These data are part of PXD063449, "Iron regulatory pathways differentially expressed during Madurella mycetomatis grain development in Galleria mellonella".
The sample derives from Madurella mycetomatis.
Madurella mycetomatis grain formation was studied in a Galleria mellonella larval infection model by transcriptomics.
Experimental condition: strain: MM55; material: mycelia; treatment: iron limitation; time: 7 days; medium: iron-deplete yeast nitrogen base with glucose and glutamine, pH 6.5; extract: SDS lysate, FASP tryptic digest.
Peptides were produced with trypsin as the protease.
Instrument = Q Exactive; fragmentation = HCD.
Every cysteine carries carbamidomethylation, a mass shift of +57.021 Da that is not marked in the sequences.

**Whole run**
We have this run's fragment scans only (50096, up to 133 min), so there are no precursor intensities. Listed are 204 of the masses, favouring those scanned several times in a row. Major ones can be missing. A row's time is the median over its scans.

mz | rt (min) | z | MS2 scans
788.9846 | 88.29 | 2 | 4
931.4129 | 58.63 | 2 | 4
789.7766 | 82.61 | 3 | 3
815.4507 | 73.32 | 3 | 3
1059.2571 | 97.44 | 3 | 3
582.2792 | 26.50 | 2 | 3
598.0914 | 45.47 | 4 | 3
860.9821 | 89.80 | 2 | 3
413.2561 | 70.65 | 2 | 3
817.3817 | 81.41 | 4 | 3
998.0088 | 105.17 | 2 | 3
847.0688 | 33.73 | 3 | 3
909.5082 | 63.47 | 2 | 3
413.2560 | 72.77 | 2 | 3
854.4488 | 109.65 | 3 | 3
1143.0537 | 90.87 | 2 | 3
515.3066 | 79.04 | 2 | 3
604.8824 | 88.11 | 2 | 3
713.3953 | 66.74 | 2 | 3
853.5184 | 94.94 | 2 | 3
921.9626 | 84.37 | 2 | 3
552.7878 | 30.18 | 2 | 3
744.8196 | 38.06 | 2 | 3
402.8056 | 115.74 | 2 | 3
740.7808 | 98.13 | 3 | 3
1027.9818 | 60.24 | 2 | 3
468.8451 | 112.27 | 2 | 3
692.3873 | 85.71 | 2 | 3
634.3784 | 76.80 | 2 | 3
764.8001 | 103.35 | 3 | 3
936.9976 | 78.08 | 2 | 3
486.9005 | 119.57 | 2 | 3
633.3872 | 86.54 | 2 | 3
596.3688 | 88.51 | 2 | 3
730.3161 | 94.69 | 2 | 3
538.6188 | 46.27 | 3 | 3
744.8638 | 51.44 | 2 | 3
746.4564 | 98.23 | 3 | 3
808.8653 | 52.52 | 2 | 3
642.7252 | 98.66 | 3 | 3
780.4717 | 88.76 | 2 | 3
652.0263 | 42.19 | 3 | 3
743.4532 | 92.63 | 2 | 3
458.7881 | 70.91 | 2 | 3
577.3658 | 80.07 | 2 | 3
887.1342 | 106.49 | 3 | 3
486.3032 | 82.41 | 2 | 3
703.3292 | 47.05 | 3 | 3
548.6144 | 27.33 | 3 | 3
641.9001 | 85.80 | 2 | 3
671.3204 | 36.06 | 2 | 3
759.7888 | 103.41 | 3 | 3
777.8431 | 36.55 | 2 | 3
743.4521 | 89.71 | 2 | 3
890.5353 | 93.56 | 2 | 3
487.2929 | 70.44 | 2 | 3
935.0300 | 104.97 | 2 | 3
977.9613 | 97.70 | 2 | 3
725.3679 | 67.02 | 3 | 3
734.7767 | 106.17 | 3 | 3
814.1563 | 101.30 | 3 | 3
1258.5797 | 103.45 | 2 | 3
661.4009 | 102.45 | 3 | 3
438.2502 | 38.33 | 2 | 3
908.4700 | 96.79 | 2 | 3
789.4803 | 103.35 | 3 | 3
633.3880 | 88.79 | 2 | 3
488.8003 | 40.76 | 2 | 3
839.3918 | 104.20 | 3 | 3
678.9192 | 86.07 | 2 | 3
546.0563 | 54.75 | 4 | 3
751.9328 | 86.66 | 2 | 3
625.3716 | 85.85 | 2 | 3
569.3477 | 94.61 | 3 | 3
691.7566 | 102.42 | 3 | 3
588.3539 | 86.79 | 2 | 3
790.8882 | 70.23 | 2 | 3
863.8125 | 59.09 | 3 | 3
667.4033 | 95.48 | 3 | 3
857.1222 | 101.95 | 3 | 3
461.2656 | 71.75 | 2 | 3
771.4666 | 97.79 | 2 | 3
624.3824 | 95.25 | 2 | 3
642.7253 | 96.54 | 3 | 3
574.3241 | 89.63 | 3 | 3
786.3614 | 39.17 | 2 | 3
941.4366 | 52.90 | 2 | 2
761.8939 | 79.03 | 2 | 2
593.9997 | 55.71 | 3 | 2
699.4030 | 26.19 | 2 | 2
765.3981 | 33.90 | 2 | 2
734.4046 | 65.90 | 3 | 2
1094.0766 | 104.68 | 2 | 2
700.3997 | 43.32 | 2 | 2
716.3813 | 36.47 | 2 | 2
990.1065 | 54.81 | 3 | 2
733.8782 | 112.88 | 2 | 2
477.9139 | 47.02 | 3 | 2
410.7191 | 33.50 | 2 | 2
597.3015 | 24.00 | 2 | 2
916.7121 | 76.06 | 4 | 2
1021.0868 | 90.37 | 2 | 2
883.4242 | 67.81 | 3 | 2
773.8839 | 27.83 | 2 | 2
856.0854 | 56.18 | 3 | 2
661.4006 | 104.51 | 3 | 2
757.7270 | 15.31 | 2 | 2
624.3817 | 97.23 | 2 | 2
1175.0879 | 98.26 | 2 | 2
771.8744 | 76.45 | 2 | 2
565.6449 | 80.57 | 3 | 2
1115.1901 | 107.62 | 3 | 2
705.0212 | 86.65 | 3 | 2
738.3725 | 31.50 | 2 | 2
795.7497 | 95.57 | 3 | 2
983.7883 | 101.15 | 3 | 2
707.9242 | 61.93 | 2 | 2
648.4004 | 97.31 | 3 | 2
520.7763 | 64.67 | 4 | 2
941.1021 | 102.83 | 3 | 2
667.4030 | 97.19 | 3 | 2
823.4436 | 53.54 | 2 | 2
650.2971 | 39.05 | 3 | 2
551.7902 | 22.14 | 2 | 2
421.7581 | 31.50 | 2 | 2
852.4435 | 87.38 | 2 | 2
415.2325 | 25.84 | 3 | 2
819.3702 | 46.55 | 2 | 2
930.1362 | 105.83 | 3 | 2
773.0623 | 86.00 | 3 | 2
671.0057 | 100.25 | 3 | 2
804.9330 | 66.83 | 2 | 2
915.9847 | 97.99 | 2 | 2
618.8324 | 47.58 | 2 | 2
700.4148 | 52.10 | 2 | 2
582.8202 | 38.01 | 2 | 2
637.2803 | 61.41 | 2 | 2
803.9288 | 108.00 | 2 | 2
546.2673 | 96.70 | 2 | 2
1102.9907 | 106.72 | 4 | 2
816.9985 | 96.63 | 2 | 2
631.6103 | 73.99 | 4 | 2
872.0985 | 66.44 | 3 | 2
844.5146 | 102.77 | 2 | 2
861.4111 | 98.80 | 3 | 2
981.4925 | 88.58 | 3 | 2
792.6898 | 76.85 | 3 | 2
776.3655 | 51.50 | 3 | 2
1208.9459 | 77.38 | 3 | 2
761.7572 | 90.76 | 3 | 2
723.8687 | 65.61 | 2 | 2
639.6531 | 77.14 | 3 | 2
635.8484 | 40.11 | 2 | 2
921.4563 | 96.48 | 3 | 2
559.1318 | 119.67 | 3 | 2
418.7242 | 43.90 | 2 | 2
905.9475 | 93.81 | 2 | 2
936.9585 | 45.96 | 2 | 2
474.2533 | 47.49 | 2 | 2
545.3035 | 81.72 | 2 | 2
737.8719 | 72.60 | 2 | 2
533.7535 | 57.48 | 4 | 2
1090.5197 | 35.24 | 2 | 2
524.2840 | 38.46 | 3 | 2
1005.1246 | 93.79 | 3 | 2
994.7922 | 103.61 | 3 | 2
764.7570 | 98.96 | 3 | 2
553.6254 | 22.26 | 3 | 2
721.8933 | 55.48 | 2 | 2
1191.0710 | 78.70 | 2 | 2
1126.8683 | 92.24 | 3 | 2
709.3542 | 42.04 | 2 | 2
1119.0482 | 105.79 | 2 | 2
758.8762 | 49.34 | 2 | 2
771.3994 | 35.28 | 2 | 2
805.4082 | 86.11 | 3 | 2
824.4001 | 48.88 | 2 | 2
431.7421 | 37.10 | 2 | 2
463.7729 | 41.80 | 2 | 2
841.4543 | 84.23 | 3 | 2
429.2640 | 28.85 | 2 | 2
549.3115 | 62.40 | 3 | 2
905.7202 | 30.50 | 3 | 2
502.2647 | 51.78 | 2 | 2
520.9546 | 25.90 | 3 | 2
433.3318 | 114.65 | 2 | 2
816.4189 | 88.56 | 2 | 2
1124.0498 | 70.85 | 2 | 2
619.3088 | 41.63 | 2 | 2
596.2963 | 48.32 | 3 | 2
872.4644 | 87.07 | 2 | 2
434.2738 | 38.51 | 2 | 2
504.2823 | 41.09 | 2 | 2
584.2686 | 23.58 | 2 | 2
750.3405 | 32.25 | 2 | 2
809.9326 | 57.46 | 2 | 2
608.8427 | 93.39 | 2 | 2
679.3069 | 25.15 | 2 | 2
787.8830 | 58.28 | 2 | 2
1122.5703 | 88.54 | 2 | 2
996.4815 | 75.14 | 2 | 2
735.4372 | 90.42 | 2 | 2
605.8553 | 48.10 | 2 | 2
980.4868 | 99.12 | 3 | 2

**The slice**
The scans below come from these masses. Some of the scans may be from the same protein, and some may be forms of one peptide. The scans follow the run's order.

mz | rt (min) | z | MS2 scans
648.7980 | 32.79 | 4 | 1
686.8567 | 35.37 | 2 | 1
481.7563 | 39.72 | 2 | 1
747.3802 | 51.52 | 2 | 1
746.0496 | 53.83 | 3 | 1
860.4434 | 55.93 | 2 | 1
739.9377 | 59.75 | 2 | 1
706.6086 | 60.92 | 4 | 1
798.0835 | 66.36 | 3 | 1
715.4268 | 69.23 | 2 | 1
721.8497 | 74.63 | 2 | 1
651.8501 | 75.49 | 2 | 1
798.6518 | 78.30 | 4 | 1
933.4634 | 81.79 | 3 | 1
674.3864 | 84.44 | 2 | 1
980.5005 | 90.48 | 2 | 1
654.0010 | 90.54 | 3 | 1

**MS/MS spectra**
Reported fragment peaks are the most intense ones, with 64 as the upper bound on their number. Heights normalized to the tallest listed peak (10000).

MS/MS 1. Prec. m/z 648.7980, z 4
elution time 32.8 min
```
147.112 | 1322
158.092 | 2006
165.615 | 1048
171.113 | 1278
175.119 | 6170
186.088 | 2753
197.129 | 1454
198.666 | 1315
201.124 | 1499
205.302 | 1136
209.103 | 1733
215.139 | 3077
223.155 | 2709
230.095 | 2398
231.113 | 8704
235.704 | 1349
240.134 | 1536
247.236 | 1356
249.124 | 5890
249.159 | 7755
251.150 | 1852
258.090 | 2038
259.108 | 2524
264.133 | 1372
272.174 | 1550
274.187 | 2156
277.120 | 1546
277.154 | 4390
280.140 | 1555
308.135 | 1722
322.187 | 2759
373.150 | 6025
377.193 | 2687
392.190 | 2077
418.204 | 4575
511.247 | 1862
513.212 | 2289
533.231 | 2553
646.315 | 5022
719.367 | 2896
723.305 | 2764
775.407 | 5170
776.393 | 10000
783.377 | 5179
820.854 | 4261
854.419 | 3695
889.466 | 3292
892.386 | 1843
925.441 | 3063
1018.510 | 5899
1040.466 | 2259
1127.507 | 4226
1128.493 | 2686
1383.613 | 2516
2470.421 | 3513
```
Hits:
1. EFNAPAAHLPCGQASDAAHLDNER isolated at M+1: 99%
Source protein: Di- and tripeptidase DUG2 (MMYC01_202502, A0A175WDD8)
What each peak is: 158.092 y1-NH3; 175.119 y1; 240.134 APA internal; 249.124 a2; 259.108 b2-H2O; 277.120 b2; 280.140 AAH internal; 322.187 AHL internal; 373.150 b3-H2O; 377.193 PAAH internal; 392.190 y6++; 418.204 y3; 533.231 y4; 646.315 y5; 783.377 y6; 820.854 y15++; 854.419 y7; 925.441 y8; 1040.466 y9; 1127.507 y10; 1383.613 y13

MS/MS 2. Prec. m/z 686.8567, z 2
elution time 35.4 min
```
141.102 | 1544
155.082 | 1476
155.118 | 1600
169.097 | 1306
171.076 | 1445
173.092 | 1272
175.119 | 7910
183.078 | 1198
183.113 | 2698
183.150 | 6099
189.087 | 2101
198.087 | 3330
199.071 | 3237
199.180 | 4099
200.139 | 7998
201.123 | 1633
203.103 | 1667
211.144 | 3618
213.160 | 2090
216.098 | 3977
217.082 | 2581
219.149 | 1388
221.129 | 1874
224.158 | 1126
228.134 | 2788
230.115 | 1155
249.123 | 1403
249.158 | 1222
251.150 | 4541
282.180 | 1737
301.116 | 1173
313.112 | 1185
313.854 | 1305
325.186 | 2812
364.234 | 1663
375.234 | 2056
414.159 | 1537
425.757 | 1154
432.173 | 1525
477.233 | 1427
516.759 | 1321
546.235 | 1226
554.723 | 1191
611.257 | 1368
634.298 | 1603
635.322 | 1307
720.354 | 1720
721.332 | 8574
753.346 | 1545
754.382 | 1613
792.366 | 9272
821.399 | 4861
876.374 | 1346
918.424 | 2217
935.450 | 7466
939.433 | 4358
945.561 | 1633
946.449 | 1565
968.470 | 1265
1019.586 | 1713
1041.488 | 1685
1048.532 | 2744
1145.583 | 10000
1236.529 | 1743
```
Hits:
1. NLPLNTSEESLR: 99%
Source protein: Protein WHI3 (MMYC01_207301, A0A175VXX2)
What each peak is: 175.119 y1; 200.139 a2; 228.134 b2; 325.186 b3; 375.234 y3; 720.354 y6; 821.399 y7; 918.424 y8-NH3; 935.450 y8; 1048.532 y9; 1145.583 y10
Probably co-isolated: DTNTFASACLDR, charge 2, m/z 685.80; its peaks: 217.082 b2; 432.173 b4; 634.298 y5; 721.332 y6; 792.366 y7; 939.433 y8

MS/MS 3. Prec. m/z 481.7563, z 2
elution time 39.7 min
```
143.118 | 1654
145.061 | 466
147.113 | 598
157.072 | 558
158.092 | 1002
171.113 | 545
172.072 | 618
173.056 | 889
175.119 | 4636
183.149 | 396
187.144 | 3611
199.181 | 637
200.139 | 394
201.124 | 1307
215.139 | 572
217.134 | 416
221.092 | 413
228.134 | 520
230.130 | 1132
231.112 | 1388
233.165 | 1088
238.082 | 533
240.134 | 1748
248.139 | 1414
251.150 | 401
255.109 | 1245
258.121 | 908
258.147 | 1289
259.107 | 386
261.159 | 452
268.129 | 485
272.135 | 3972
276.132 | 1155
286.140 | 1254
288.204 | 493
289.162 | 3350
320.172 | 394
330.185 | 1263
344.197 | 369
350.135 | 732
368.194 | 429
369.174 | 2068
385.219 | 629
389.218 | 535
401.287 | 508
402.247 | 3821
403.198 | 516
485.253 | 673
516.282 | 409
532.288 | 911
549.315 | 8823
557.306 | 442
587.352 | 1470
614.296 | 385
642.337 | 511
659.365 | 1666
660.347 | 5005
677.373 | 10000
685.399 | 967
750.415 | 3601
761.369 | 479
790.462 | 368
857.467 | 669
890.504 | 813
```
Hits:
1. DGIQFINR: 99%
Source protein: Protein transport protein Sec61 subunit gamma (MMYC01_203176, A0A175W368)
What each peak is: 143.118 GI-CO internal; 145.061 a2; 158.092 y1-NH3; 171.113 GI internal; 173.056 b2; 175.119 y1; 200.139 IN-CO internal; 228.134 IN internal; 233.165 FI-CO internal; 248.139 QF-CO internal; 258.147 a3; 261.159 FI internal; 268.129 b3-H2O; 272.135 y2-NH3; 276.132 QF internal; 286.140 b3; 289.162 y2; 385.219 y3-NH3; 389.218 IQF internal; 402.247 y3; 532.288 y4-NH3; 549.315 y4; 660.347 y5-NH3; 677.373 y5; 790.462 y6

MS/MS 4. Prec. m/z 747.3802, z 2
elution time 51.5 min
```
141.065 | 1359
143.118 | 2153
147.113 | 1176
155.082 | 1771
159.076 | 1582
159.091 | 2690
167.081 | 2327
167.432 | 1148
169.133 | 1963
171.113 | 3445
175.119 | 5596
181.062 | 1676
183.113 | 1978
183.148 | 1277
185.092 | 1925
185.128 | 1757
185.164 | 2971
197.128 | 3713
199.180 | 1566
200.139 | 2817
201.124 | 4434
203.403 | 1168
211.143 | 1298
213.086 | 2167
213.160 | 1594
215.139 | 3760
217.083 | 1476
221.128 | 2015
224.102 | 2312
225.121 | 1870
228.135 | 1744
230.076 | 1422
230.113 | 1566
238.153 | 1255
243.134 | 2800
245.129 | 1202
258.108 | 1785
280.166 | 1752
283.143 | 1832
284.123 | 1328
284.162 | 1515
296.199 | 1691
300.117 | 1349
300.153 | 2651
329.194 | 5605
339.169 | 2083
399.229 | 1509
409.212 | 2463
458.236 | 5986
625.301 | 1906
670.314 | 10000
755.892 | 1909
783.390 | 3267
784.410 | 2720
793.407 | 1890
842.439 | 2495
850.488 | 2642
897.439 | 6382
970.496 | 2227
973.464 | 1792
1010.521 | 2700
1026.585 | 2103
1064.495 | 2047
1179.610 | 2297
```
Hits:
1. ELGPSLNLPDEPGR: 99%
Source protein: Protein STB5 (MMYC01_201275, A0A175WFJ0)
What each peak is: 175.119 y1; 215.139 a2; 225.121 b2-H2O; 243.134 b2; 284.123 EPG internal; 300.153 b3; 329.194 y3; 458.236 y4; 670.314 y6; 783.390 y7; 897.439 y8; 1010.521 y9

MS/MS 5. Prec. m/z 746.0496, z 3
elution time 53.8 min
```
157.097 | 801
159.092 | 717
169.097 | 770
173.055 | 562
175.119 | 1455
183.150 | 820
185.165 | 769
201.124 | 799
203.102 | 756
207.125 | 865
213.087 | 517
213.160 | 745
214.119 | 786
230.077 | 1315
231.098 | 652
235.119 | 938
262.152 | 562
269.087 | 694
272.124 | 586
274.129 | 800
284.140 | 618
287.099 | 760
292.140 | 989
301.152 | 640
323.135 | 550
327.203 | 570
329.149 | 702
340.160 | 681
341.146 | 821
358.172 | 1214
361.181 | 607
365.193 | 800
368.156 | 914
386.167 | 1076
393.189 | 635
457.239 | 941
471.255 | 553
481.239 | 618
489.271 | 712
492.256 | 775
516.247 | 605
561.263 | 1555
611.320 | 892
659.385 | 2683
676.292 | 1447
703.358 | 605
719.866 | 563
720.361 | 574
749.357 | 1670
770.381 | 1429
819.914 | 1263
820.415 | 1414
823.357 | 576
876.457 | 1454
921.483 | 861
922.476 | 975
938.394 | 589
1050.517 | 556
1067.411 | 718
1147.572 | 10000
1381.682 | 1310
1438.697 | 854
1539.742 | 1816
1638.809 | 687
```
Hits:
1. VGDGGVIVTGPHPEFDAVNLSR: 99%
Source protein: Biotin--protein ligase (MMYC01_209614, A0A175VVB5)
What each peak is: 157.097 b2; 173.055 GD internal; 175.119 y1; 185.165 VI-CO internal; 201.124 VT internal; 207.125 PH-CO internal; 213.160 VI internal; 214.119 VN internal; 230.077 GDG internal; 235.119 PH internal; 262.152 y2; 272.124 b3; 287.099 GDGG internal; 292.140 GPH internal; 301.152 a4; 327.203 VNL internal; 329.149 b4; 358.172 a5; 368.156 b5-H2O; 386.167 b5; 393.189 TGPH internal; 489.271 y4; 659.385 y6; 719.866 y13++; 720.361 y13++ isotope; 770.381 y14++; 819.914 y15++; 820.415 y15++ isotope; 876.457 y16++; 921.483 y8; 1050.517 y9; 1147.572 y10; 1381.682 y12; 1438.697 y13; 1539.742 y14; 1638.809 y15

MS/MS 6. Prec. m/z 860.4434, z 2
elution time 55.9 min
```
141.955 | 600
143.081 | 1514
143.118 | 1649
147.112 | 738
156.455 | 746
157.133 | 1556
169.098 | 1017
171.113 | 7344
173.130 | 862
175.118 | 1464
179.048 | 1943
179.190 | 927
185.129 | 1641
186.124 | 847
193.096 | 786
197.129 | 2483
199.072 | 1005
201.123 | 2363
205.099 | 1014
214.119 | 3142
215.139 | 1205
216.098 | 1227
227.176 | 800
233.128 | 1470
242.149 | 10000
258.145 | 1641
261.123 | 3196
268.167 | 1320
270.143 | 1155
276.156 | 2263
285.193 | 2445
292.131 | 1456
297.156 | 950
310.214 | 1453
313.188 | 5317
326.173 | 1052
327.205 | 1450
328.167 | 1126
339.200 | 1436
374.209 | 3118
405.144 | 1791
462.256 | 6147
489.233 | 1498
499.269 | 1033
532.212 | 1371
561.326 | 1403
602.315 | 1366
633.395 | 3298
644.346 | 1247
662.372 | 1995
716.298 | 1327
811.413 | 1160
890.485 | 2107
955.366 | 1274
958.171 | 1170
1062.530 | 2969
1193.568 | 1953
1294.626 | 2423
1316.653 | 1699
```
Hits:
1. VAAAITMGDLDTVSVEK: 99%
Source protein: Protein KES1 (MMYC01_201048, A0A175WFK8)
What each peak is: 143.081 AA internal; 143.118 a2; 147.112 y1; 157.133 AI-CO internal; 171.113 b2; 173.130 TV-CO internal; 185.129 AI internal; 197.129 IT-H2O internal; 201.123 TV internal; 214.119 AAA internal; 215.139 IT internal; 242.149 b3; 258.145 y2-H2O; 276.156 y2; 285.193 a4; 313.188 b4; 327.205 AAAI internal; 405.144 TMGD internal; 462.256 y4; 561.326 y5; 662.372 y6; 890.485 y8; 1062.530 y10; 1193.568 y11; 1294.626 y12

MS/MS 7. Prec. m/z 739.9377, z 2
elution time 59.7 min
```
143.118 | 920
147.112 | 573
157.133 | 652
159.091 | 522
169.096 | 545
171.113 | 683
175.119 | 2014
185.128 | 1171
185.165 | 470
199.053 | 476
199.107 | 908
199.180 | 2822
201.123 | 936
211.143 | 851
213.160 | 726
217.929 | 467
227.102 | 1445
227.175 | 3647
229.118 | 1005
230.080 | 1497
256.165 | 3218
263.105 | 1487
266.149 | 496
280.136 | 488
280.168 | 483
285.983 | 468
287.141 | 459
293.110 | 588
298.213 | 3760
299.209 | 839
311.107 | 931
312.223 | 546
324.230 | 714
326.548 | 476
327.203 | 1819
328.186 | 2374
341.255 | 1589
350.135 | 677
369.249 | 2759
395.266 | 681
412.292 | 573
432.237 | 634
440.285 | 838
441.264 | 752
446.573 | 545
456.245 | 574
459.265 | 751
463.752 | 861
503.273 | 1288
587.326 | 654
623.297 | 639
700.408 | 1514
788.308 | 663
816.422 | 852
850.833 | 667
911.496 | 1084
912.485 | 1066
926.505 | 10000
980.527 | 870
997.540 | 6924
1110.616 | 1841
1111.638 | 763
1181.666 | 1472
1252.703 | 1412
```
Hits:
1. LLAAIAPEIQGINR: 99%
Source protein: Translin-associated protein X (MMYC01_202553, A0A175W8B5)
What each peak is: 143.118 GI-CO internal; 157.133 LA-CO internal; 169.096 AP internal; 171.113 GI internal; 175.119 y1; 185.128 LA internal; 199.107 PE-CO internal; 199.180 a2; 227.102 PE internal; 227.175 b2; 256.165 LAA internal; 298.213 b3; 327.203 AAIA internal; 341.255 a4; 369.249 b4; 459.265 y4; 463.752 y8++; 587.326 y5; 700.408 y6; 926.505 y8; 997.540 y9; 1110.616 y10; 1181.666 y11; 1252.703 y12

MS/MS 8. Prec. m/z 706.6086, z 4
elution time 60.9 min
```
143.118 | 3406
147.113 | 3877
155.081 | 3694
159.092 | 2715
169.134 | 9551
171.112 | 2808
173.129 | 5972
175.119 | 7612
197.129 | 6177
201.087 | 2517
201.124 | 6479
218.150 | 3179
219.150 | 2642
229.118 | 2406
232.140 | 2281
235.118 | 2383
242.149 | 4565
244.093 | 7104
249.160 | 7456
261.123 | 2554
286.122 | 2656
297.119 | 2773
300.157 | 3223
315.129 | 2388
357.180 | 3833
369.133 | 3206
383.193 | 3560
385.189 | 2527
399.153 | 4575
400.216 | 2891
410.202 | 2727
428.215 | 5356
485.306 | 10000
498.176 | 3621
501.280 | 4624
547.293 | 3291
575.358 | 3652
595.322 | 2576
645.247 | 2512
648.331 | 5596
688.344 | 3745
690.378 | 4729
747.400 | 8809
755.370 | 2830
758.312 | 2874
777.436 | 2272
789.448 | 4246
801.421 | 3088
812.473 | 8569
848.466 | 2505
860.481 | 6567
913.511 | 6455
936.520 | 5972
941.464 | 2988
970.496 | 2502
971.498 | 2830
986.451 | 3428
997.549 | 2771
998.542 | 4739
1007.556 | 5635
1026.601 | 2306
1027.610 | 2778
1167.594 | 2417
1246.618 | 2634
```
Hits:
1. SLVGHTGPVTCLQFDDVHLVTGSLDR: 90%
Source protein: Mitochondrial division protein 1 (MMYC01_200145, A0A150ASV1)
What each peak is: 173.129 a2; 175.119 y1; 201.124 b2; 547.293 y5; 595.322 b6; 648.331 y6; 747.400 y7; 848.466 b9; 860.481 y8; 997.549 y9; 1167.594 b22++

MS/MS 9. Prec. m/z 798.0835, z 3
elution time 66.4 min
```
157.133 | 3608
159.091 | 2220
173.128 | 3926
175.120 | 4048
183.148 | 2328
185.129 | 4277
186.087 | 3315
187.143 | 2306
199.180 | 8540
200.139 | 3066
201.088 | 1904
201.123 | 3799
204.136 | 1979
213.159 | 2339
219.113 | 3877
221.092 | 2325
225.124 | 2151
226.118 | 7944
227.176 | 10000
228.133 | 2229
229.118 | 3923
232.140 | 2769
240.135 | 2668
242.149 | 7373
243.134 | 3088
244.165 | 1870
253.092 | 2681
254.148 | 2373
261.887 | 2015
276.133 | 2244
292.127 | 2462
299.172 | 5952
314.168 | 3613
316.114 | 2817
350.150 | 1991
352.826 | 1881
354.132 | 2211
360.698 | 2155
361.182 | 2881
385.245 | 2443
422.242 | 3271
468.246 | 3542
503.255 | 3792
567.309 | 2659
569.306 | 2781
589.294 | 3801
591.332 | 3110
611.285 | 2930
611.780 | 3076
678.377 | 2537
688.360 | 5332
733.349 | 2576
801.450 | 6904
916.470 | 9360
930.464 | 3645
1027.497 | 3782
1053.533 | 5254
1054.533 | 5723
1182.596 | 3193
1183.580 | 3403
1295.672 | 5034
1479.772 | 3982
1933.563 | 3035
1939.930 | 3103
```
Hits:
1. LANLEKDEALLEHDIVEVEGR: 99%
Source protein: Mitochondrial division protein 1 (MMYC01_200145, A0A150ASV1)
What each peak is: 157.133 a2; 175.120 y1; 185.129 b2; 232.140 y2; 299.172 b3; 316.114 DEA internal; 361.182 y3; 589.294 y5; 688.360 y6; 801.450 y7; 916.470 y8; 1053.533 y9; 1054.533 y9 isotope; 1182.596 y10; 1295.672 y11; 1479.772 y13

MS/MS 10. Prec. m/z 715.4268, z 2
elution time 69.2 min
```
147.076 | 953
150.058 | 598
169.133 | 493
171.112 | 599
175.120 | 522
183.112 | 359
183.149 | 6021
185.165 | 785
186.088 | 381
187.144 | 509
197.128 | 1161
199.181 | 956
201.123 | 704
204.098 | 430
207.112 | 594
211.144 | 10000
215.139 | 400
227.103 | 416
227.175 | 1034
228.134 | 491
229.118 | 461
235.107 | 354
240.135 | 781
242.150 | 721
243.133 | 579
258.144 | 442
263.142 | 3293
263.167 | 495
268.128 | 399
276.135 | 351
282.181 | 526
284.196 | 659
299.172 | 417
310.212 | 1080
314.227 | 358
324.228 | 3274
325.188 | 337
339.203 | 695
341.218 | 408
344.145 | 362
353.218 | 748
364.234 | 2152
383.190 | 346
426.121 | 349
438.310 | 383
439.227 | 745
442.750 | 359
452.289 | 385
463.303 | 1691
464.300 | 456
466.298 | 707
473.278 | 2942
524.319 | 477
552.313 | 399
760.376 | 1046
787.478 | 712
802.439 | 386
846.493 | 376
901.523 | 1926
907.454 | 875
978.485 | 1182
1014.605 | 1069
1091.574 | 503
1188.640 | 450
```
Hits:
1. LIHVPLNNILVGGA: 99%
Source protein: Protein transport protein Sec61 subunit gamma (MMYC01_203176, A0A175W368)
What each peak is: 147.076 y2; 186.088 y3-H2O; 199.181 a2; 204.098 y3; 227.175 b2; 364.234 b3; 442.750 b8-NH3++; 463.303 b4; 787.478 b7; 901.523 b8; 1014.605 b9

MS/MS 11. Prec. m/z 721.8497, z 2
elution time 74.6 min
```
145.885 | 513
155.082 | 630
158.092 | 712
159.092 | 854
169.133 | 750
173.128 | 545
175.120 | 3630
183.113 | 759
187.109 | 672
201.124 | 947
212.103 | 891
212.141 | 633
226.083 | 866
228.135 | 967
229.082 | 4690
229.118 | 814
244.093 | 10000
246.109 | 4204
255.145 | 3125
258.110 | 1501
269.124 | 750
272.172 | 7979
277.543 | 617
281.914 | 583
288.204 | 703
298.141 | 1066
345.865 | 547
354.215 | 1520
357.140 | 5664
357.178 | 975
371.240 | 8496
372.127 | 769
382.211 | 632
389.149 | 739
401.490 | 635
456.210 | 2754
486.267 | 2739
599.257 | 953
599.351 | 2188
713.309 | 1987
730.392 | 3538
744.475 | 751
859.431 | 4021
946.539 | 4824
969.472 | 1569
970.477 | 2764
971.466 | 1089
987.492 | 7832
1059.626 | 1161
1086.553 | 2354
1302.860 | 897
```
Hits:
1. (+42.01)-ADQVQEMLDVPR: 99%
Source protein: Protein transport protein Sec61 subunit gamma (MMYC01_203176, A0A175W368)
What each peak is: 158.092 y1-NH3; 175.120 y1; 201.124 LD-CO internal; 228.135 QV internal; 229.082 b2; 229.118 LD internal; 244.093 DQ internal; 255.145 y2-NH3; 258.110 QE internal; 272.172 y2; 354.215 y3-NH3; 357.140 b3; 357.178 VQE internal; 371.240 y3; 389.149 QEM internal; 456.210 b4; 486.267 y4; 599.351 y5; 713.309 b6; 730.392 y6; 859.431 y7; 969.472 y8-H2O; 987.492 y8; 1086.553 y9

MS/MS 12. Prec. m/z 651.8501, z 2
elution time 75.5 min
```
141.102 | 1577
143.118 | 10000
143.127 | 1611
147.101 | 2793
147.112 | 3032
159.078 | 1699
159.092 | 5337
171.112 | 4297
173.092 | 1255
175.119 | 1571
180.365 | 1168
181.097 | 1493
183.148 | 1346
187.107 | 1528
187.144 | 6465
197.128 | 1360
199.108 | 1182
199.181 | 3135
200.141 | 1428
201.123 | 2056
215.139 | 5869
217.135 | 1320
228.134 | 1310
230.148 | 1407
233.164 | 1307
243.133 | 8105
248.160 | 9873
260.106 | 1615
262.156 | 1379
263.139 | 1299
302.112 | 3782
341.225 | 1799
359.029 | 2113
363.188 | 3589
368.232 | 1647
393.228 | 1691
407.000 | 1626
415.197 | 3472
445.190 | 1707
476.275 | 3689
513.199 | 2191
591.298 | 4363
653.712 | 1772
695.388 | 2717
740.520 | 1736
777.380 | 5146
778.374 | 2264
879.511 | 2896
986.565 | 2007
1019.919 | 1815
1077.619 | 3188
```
Hits:
1. GIIELWDLDTK: 99%
Source protein: Di- and tripeptidase DUG2 (MMYC01_202502, A0A175WDD8)
What each peak is: 143.118 a2; 147.112 y1; 159.092 imm W; 171.112 b2; 230.148 y2-H2O; 248.160 y2; 363.188 y3; 415.197 LWD internal; 445.190 DLDT internal; 476.275 y4; 591.298 y5; 777.380 y6

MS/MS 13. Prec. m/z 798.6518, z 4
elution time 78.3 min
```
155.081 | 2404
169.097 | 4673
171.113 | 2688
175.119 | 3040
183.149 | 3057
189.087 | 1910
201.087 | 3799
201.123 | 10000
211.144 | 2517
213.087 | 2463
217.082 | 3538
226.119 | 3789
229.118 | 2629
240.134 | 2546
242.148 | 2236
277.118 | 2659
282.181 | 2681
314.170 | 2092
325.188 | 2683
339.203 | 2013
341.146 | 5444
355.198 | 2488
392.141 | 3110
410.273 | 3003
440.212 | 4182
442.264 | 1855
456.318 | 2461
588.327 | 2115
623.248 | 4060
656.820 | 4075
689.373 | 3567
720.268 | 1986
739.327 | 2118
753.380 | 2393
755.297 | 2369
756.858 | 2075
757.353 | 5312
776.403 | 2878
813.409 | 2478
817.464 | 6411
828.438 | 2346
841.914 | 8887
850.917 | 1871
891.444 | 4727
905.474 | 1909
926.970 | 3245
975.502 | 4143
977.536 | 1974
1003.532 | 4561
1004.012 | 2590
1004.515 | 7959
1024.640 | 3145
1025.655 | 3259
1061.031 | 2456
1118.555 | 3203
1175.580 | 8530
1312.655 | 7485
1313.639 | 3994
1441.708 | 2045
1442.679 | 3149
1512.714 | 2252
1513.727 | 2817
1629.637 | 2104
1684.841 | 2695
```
Hits:
1. TDTPDQVLAELGPAVGLAEHGDADKTGGLWR isolated at M+2: 99%
Source protein: Protein KES1 (MMYC01_201048, A0A175WFK8)
What each peak is: 175.119 y1; 189.087 a2; 217.082 b2; 226.119 GPA internal; 242.148 GLA internal; 314.170 LAE internal; 325.188 GPAV internal; 339.203 LGPA internal; 341.146 PDQ internal; 440.212 PDQV internal; 588.327 y5; 656.820 y12++; 689.373 y6; 739.327 b7-H2O; 756.858 y14++; 757.353 y14++ isotope; 813.409 y15++; 817.464 y7; 841.914 y16++; 891.444 y17++; 926.970 y18++; 975.502 y19++; 1003.532 y9; 1004.012 y20++; 1004.515 y20++ isotope; 1118.555 y10; 1175.580 y11; 1312.655 y12; 1441.708 y13; 1512.714 y14; 1513.727 y14 isotope

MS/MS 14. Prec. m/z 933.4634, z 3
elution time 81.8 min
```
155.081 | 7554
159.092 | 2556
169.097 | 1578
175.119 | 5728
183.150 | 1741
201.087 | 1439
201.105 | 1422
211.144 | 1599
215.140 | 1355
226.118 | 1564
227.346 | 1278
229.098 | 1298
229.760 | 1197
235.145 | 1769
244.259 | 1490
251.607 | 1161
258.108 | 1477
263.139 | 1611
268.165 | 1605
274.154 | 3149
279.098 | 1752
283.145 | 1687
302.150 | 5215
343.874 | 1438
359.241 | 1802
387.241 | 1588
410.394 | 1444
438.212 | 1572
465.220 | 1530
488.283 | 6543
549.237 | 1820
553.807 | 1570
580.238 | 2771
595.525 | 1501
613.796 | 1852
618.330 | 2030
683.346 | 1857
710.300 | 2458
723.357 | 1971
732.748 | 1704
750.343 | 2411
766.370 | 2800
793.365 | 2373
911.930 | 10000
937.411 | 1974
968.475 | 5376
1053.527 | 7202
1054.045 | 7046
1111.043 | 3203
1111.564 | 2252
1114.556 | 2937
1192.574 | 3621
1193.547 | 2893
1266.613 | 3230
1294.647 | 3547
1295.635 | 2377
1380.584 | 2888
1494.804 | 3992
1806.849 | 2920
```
Hits:
1. IPGFYDGILPMTEEEALRYDEIAR: 99%
Source protein: Di- and tripeptidase DUG2 (MMYC01_202502, A0A175WDD8)
What each peak is: 175.119 y1; 183.150 a2; 211.144 b2; 268.165 b3; 302.150 PGF internal; 359.241 y3; 488.283 y4; 553.807 y9++; 580.238 PGFYD internal; 750.343 b7; 766.370 y6; 911.930 y15++; 968.475 y16++; 1053.527 y18++; 1111.043 y19++; 1192.574 y20++

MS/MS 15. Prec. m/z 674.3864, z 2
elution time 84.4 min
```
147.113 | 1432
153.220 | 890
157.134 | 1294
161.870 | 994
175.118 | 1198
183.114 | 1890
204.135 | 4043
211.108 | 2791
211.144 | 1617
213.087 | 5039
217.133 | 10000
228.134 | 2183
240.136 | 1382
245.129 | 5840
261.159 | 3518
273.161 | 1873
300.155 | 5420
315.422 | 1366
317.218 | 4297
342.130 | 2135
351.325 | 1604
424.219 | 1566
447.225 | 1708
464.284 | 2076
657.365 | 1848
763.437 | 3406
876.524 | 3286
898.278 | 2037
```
Hits:
1. LNPFLGELFLGK: 99%
Source protein: Protein KES1 (MMYC01_201048, A0A175WFK8)
What each peak is: 147.113 y1; 204.135 y2; 211.108 b2-NH3; 228.134 b2; 300.155 LGE internal; 317.218 y3; 447.225 FLGE internal; 464.284 y4; 657.365 PFLGEL internal; 763.437 y7; 876.524 y8

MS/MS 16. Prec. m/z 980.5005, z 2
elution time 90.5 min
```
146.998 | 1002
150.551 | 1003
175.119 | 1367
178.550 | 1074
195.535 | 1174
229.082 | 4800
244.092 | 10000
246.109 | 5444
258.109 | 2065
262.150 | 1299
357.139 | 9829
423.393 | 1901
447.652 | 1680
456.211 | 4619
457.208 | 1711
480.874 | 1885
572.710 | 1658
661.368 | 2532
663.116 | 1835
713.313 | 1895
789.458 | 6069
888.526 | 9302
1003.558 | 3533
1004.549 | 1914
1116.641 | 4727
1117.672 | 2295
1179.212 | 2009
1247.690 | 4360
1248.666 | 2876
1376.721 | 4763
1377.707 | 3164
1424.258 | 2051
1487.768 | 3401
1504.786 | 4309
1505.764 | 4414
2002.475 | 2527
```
Relative to scan 11, this peptide measures about 517.30 Da heavier. The peaks in common include scan 11's b2, b3, b4 and b6. Moved by the same mass: scan 11's y2 to 789.458 (y6 here), y3 to 888.526 (y7 here), y4 to 1003.558 (y8 here), y5 to 1116.641 (y9 here), y6 to 1247.690 (y10 here).
Hits:
1. (+42.01)-ADQVQEMLDVPREFLK: 99%
Source protein: Protein transport protein Sec61 subunit gamma (MMYC01_203176, A0A175W368)
What each peak is: 229.082 b2; 244.092 DQ internal; 258.109 QE internal; 357.139 b3; 456.211 b4; 713.313 b6; 789.458 y6; 888.526 y7; 1003.558 y8; 1116.641 y9; 1247.690 y10; 1376.721 y11; 1487.768 y12-NH3; 1504.786 y12

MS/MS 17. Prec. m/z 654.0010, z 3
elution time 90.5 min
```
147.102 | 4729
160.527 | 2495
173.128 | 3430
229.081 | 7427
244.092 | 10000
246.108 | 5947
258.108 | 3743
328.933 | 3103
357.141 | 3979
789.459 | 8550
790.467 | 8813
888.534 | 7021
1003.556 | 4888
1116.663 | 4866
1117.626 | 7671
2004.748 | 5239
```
Same neutral mass as scan 16, in a different charge state and at about the same time. Shared peaks include scan 16's b2, b3, y6, y7, y8 and y9.
Hits:
1. (+42.01)-ADQVQEMLDVPREFLK: 90%
Source protein: Protein transport protein Sec61 subunit gamma (MMYC01_203176, A0A175W368)
What each peak is: 229.081 b2; 357.141 b3; 789.459 y6; 888.534 y7; 1003.556 y8; 1116.663 y9

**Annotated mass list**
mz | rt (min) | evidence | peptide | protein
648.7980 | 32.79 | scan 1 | EFNAPAAHLPCGQASDAAHLDNER isolated at M+1 | Di- and tripeptidase DUG2 (A0A175WDD8)
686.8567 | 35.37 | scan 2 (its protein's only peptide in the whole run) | NLPLNTSEESLR | Protein WHI3 (A0A175VXX2) (rests on one peptide)
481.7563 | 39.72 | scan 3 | DGIQFINR | Protein transport protein Sec61 subunit gamma (A0A175W368)
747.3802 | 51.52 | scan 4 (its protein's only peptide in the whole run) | ELGPSLNLPDEPGR | Protein STB5 (A0A175WFJ0) (rests on one peptide)
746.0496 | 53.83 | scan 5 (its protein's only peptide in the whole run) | VGDGGVIVTGPHPEFDAVNLSR | Biotin--protein ligase (A0A175VVB5) (rests on one peptide)
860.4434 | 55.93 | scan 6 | VAAAITMGDLDTVSVEK | Protein KES1 (A0A175WFK8)
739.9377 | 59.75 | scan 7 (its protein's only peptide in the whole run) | LLAAIAPEIQGINR | Translin-associated protein X (A0A175W8B5) (rests on one peptide)
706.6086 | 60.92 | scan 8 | SLVGHTGPVTCLQFDDVHLVTGSLDR | Mitochondrial division protein 1 (A0A150ASV1)
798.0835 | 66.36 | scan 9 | LANLEKDEALLEHDIVEVEGR | Mitochondrial division protein 1 (A0A150ASV1)
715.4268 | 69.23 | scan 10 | LIHVPLNNILVGGA | Protein transport protein Sec61 subunit gamma (A0A175W368)
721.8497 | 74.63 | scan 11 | (+42.01)-ADQVQEMLDVPR | Protein transport protein Sec61 subunit gamma (A0A175W368)
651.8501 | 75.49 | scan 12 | GIIELWDLDTK | Di- and tripeptidase DUG2 (A0A175WDD8)
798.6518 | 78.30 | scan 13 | TDTPDQVLAELGPAVGLAEHGDADKTGGLWR isolated at M+2 | Protein KES1 (A0A175WFK8)
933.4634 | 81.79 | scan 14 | IPGFYDGILPMTEEEALRYDEIAR | Di- and tripeptidase DUG2 (A0A175WDD8)
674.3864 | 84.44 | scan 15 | LNPFLGELFLGK | Protein KES1 (A0A175WFK8)
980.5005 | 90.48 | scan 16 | (+42.01)-ADQVQEMLDVPREFLK | Protein transport protein Sec61 subunit gamma (A0A175W368)
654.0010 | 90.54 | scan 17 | (+42.01)-ADQVQEMLDVPREFLK | Protein transport protein Sec61 subunit gamma (A0A175W368)

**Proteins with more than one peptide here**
- Scans 1, 12 and 14: 3 peptides of Di- and tripeptidase DUG2 (MMYC01_202502, A0A175WDD8). These scans cover residues 420-430, 780-803 and 960-983 of its 1003 residues.
- Scans 3, 10, 11, 16 and 17: 4 peptides of Protein transport protein Sec61 subunit gamma (MMYC01_203176, A0A175W368). These scans cover residues 2-25 and 57-70 of its 70 residues.
- Scans 6, 13 and 15: 3 peptides of Protein KES1 (MMYC01_201048, A0A175WFK8). These scans cover residues 101-112, 310-326 and 356-386 of its 416 residues.
- Scans 8 and 9: 2 peptides of Mitochondrial division protein 1 (MMYC01_200145, A0A150ASV1). These scans cover residues 212-232 and 549-574 of its 668 residues.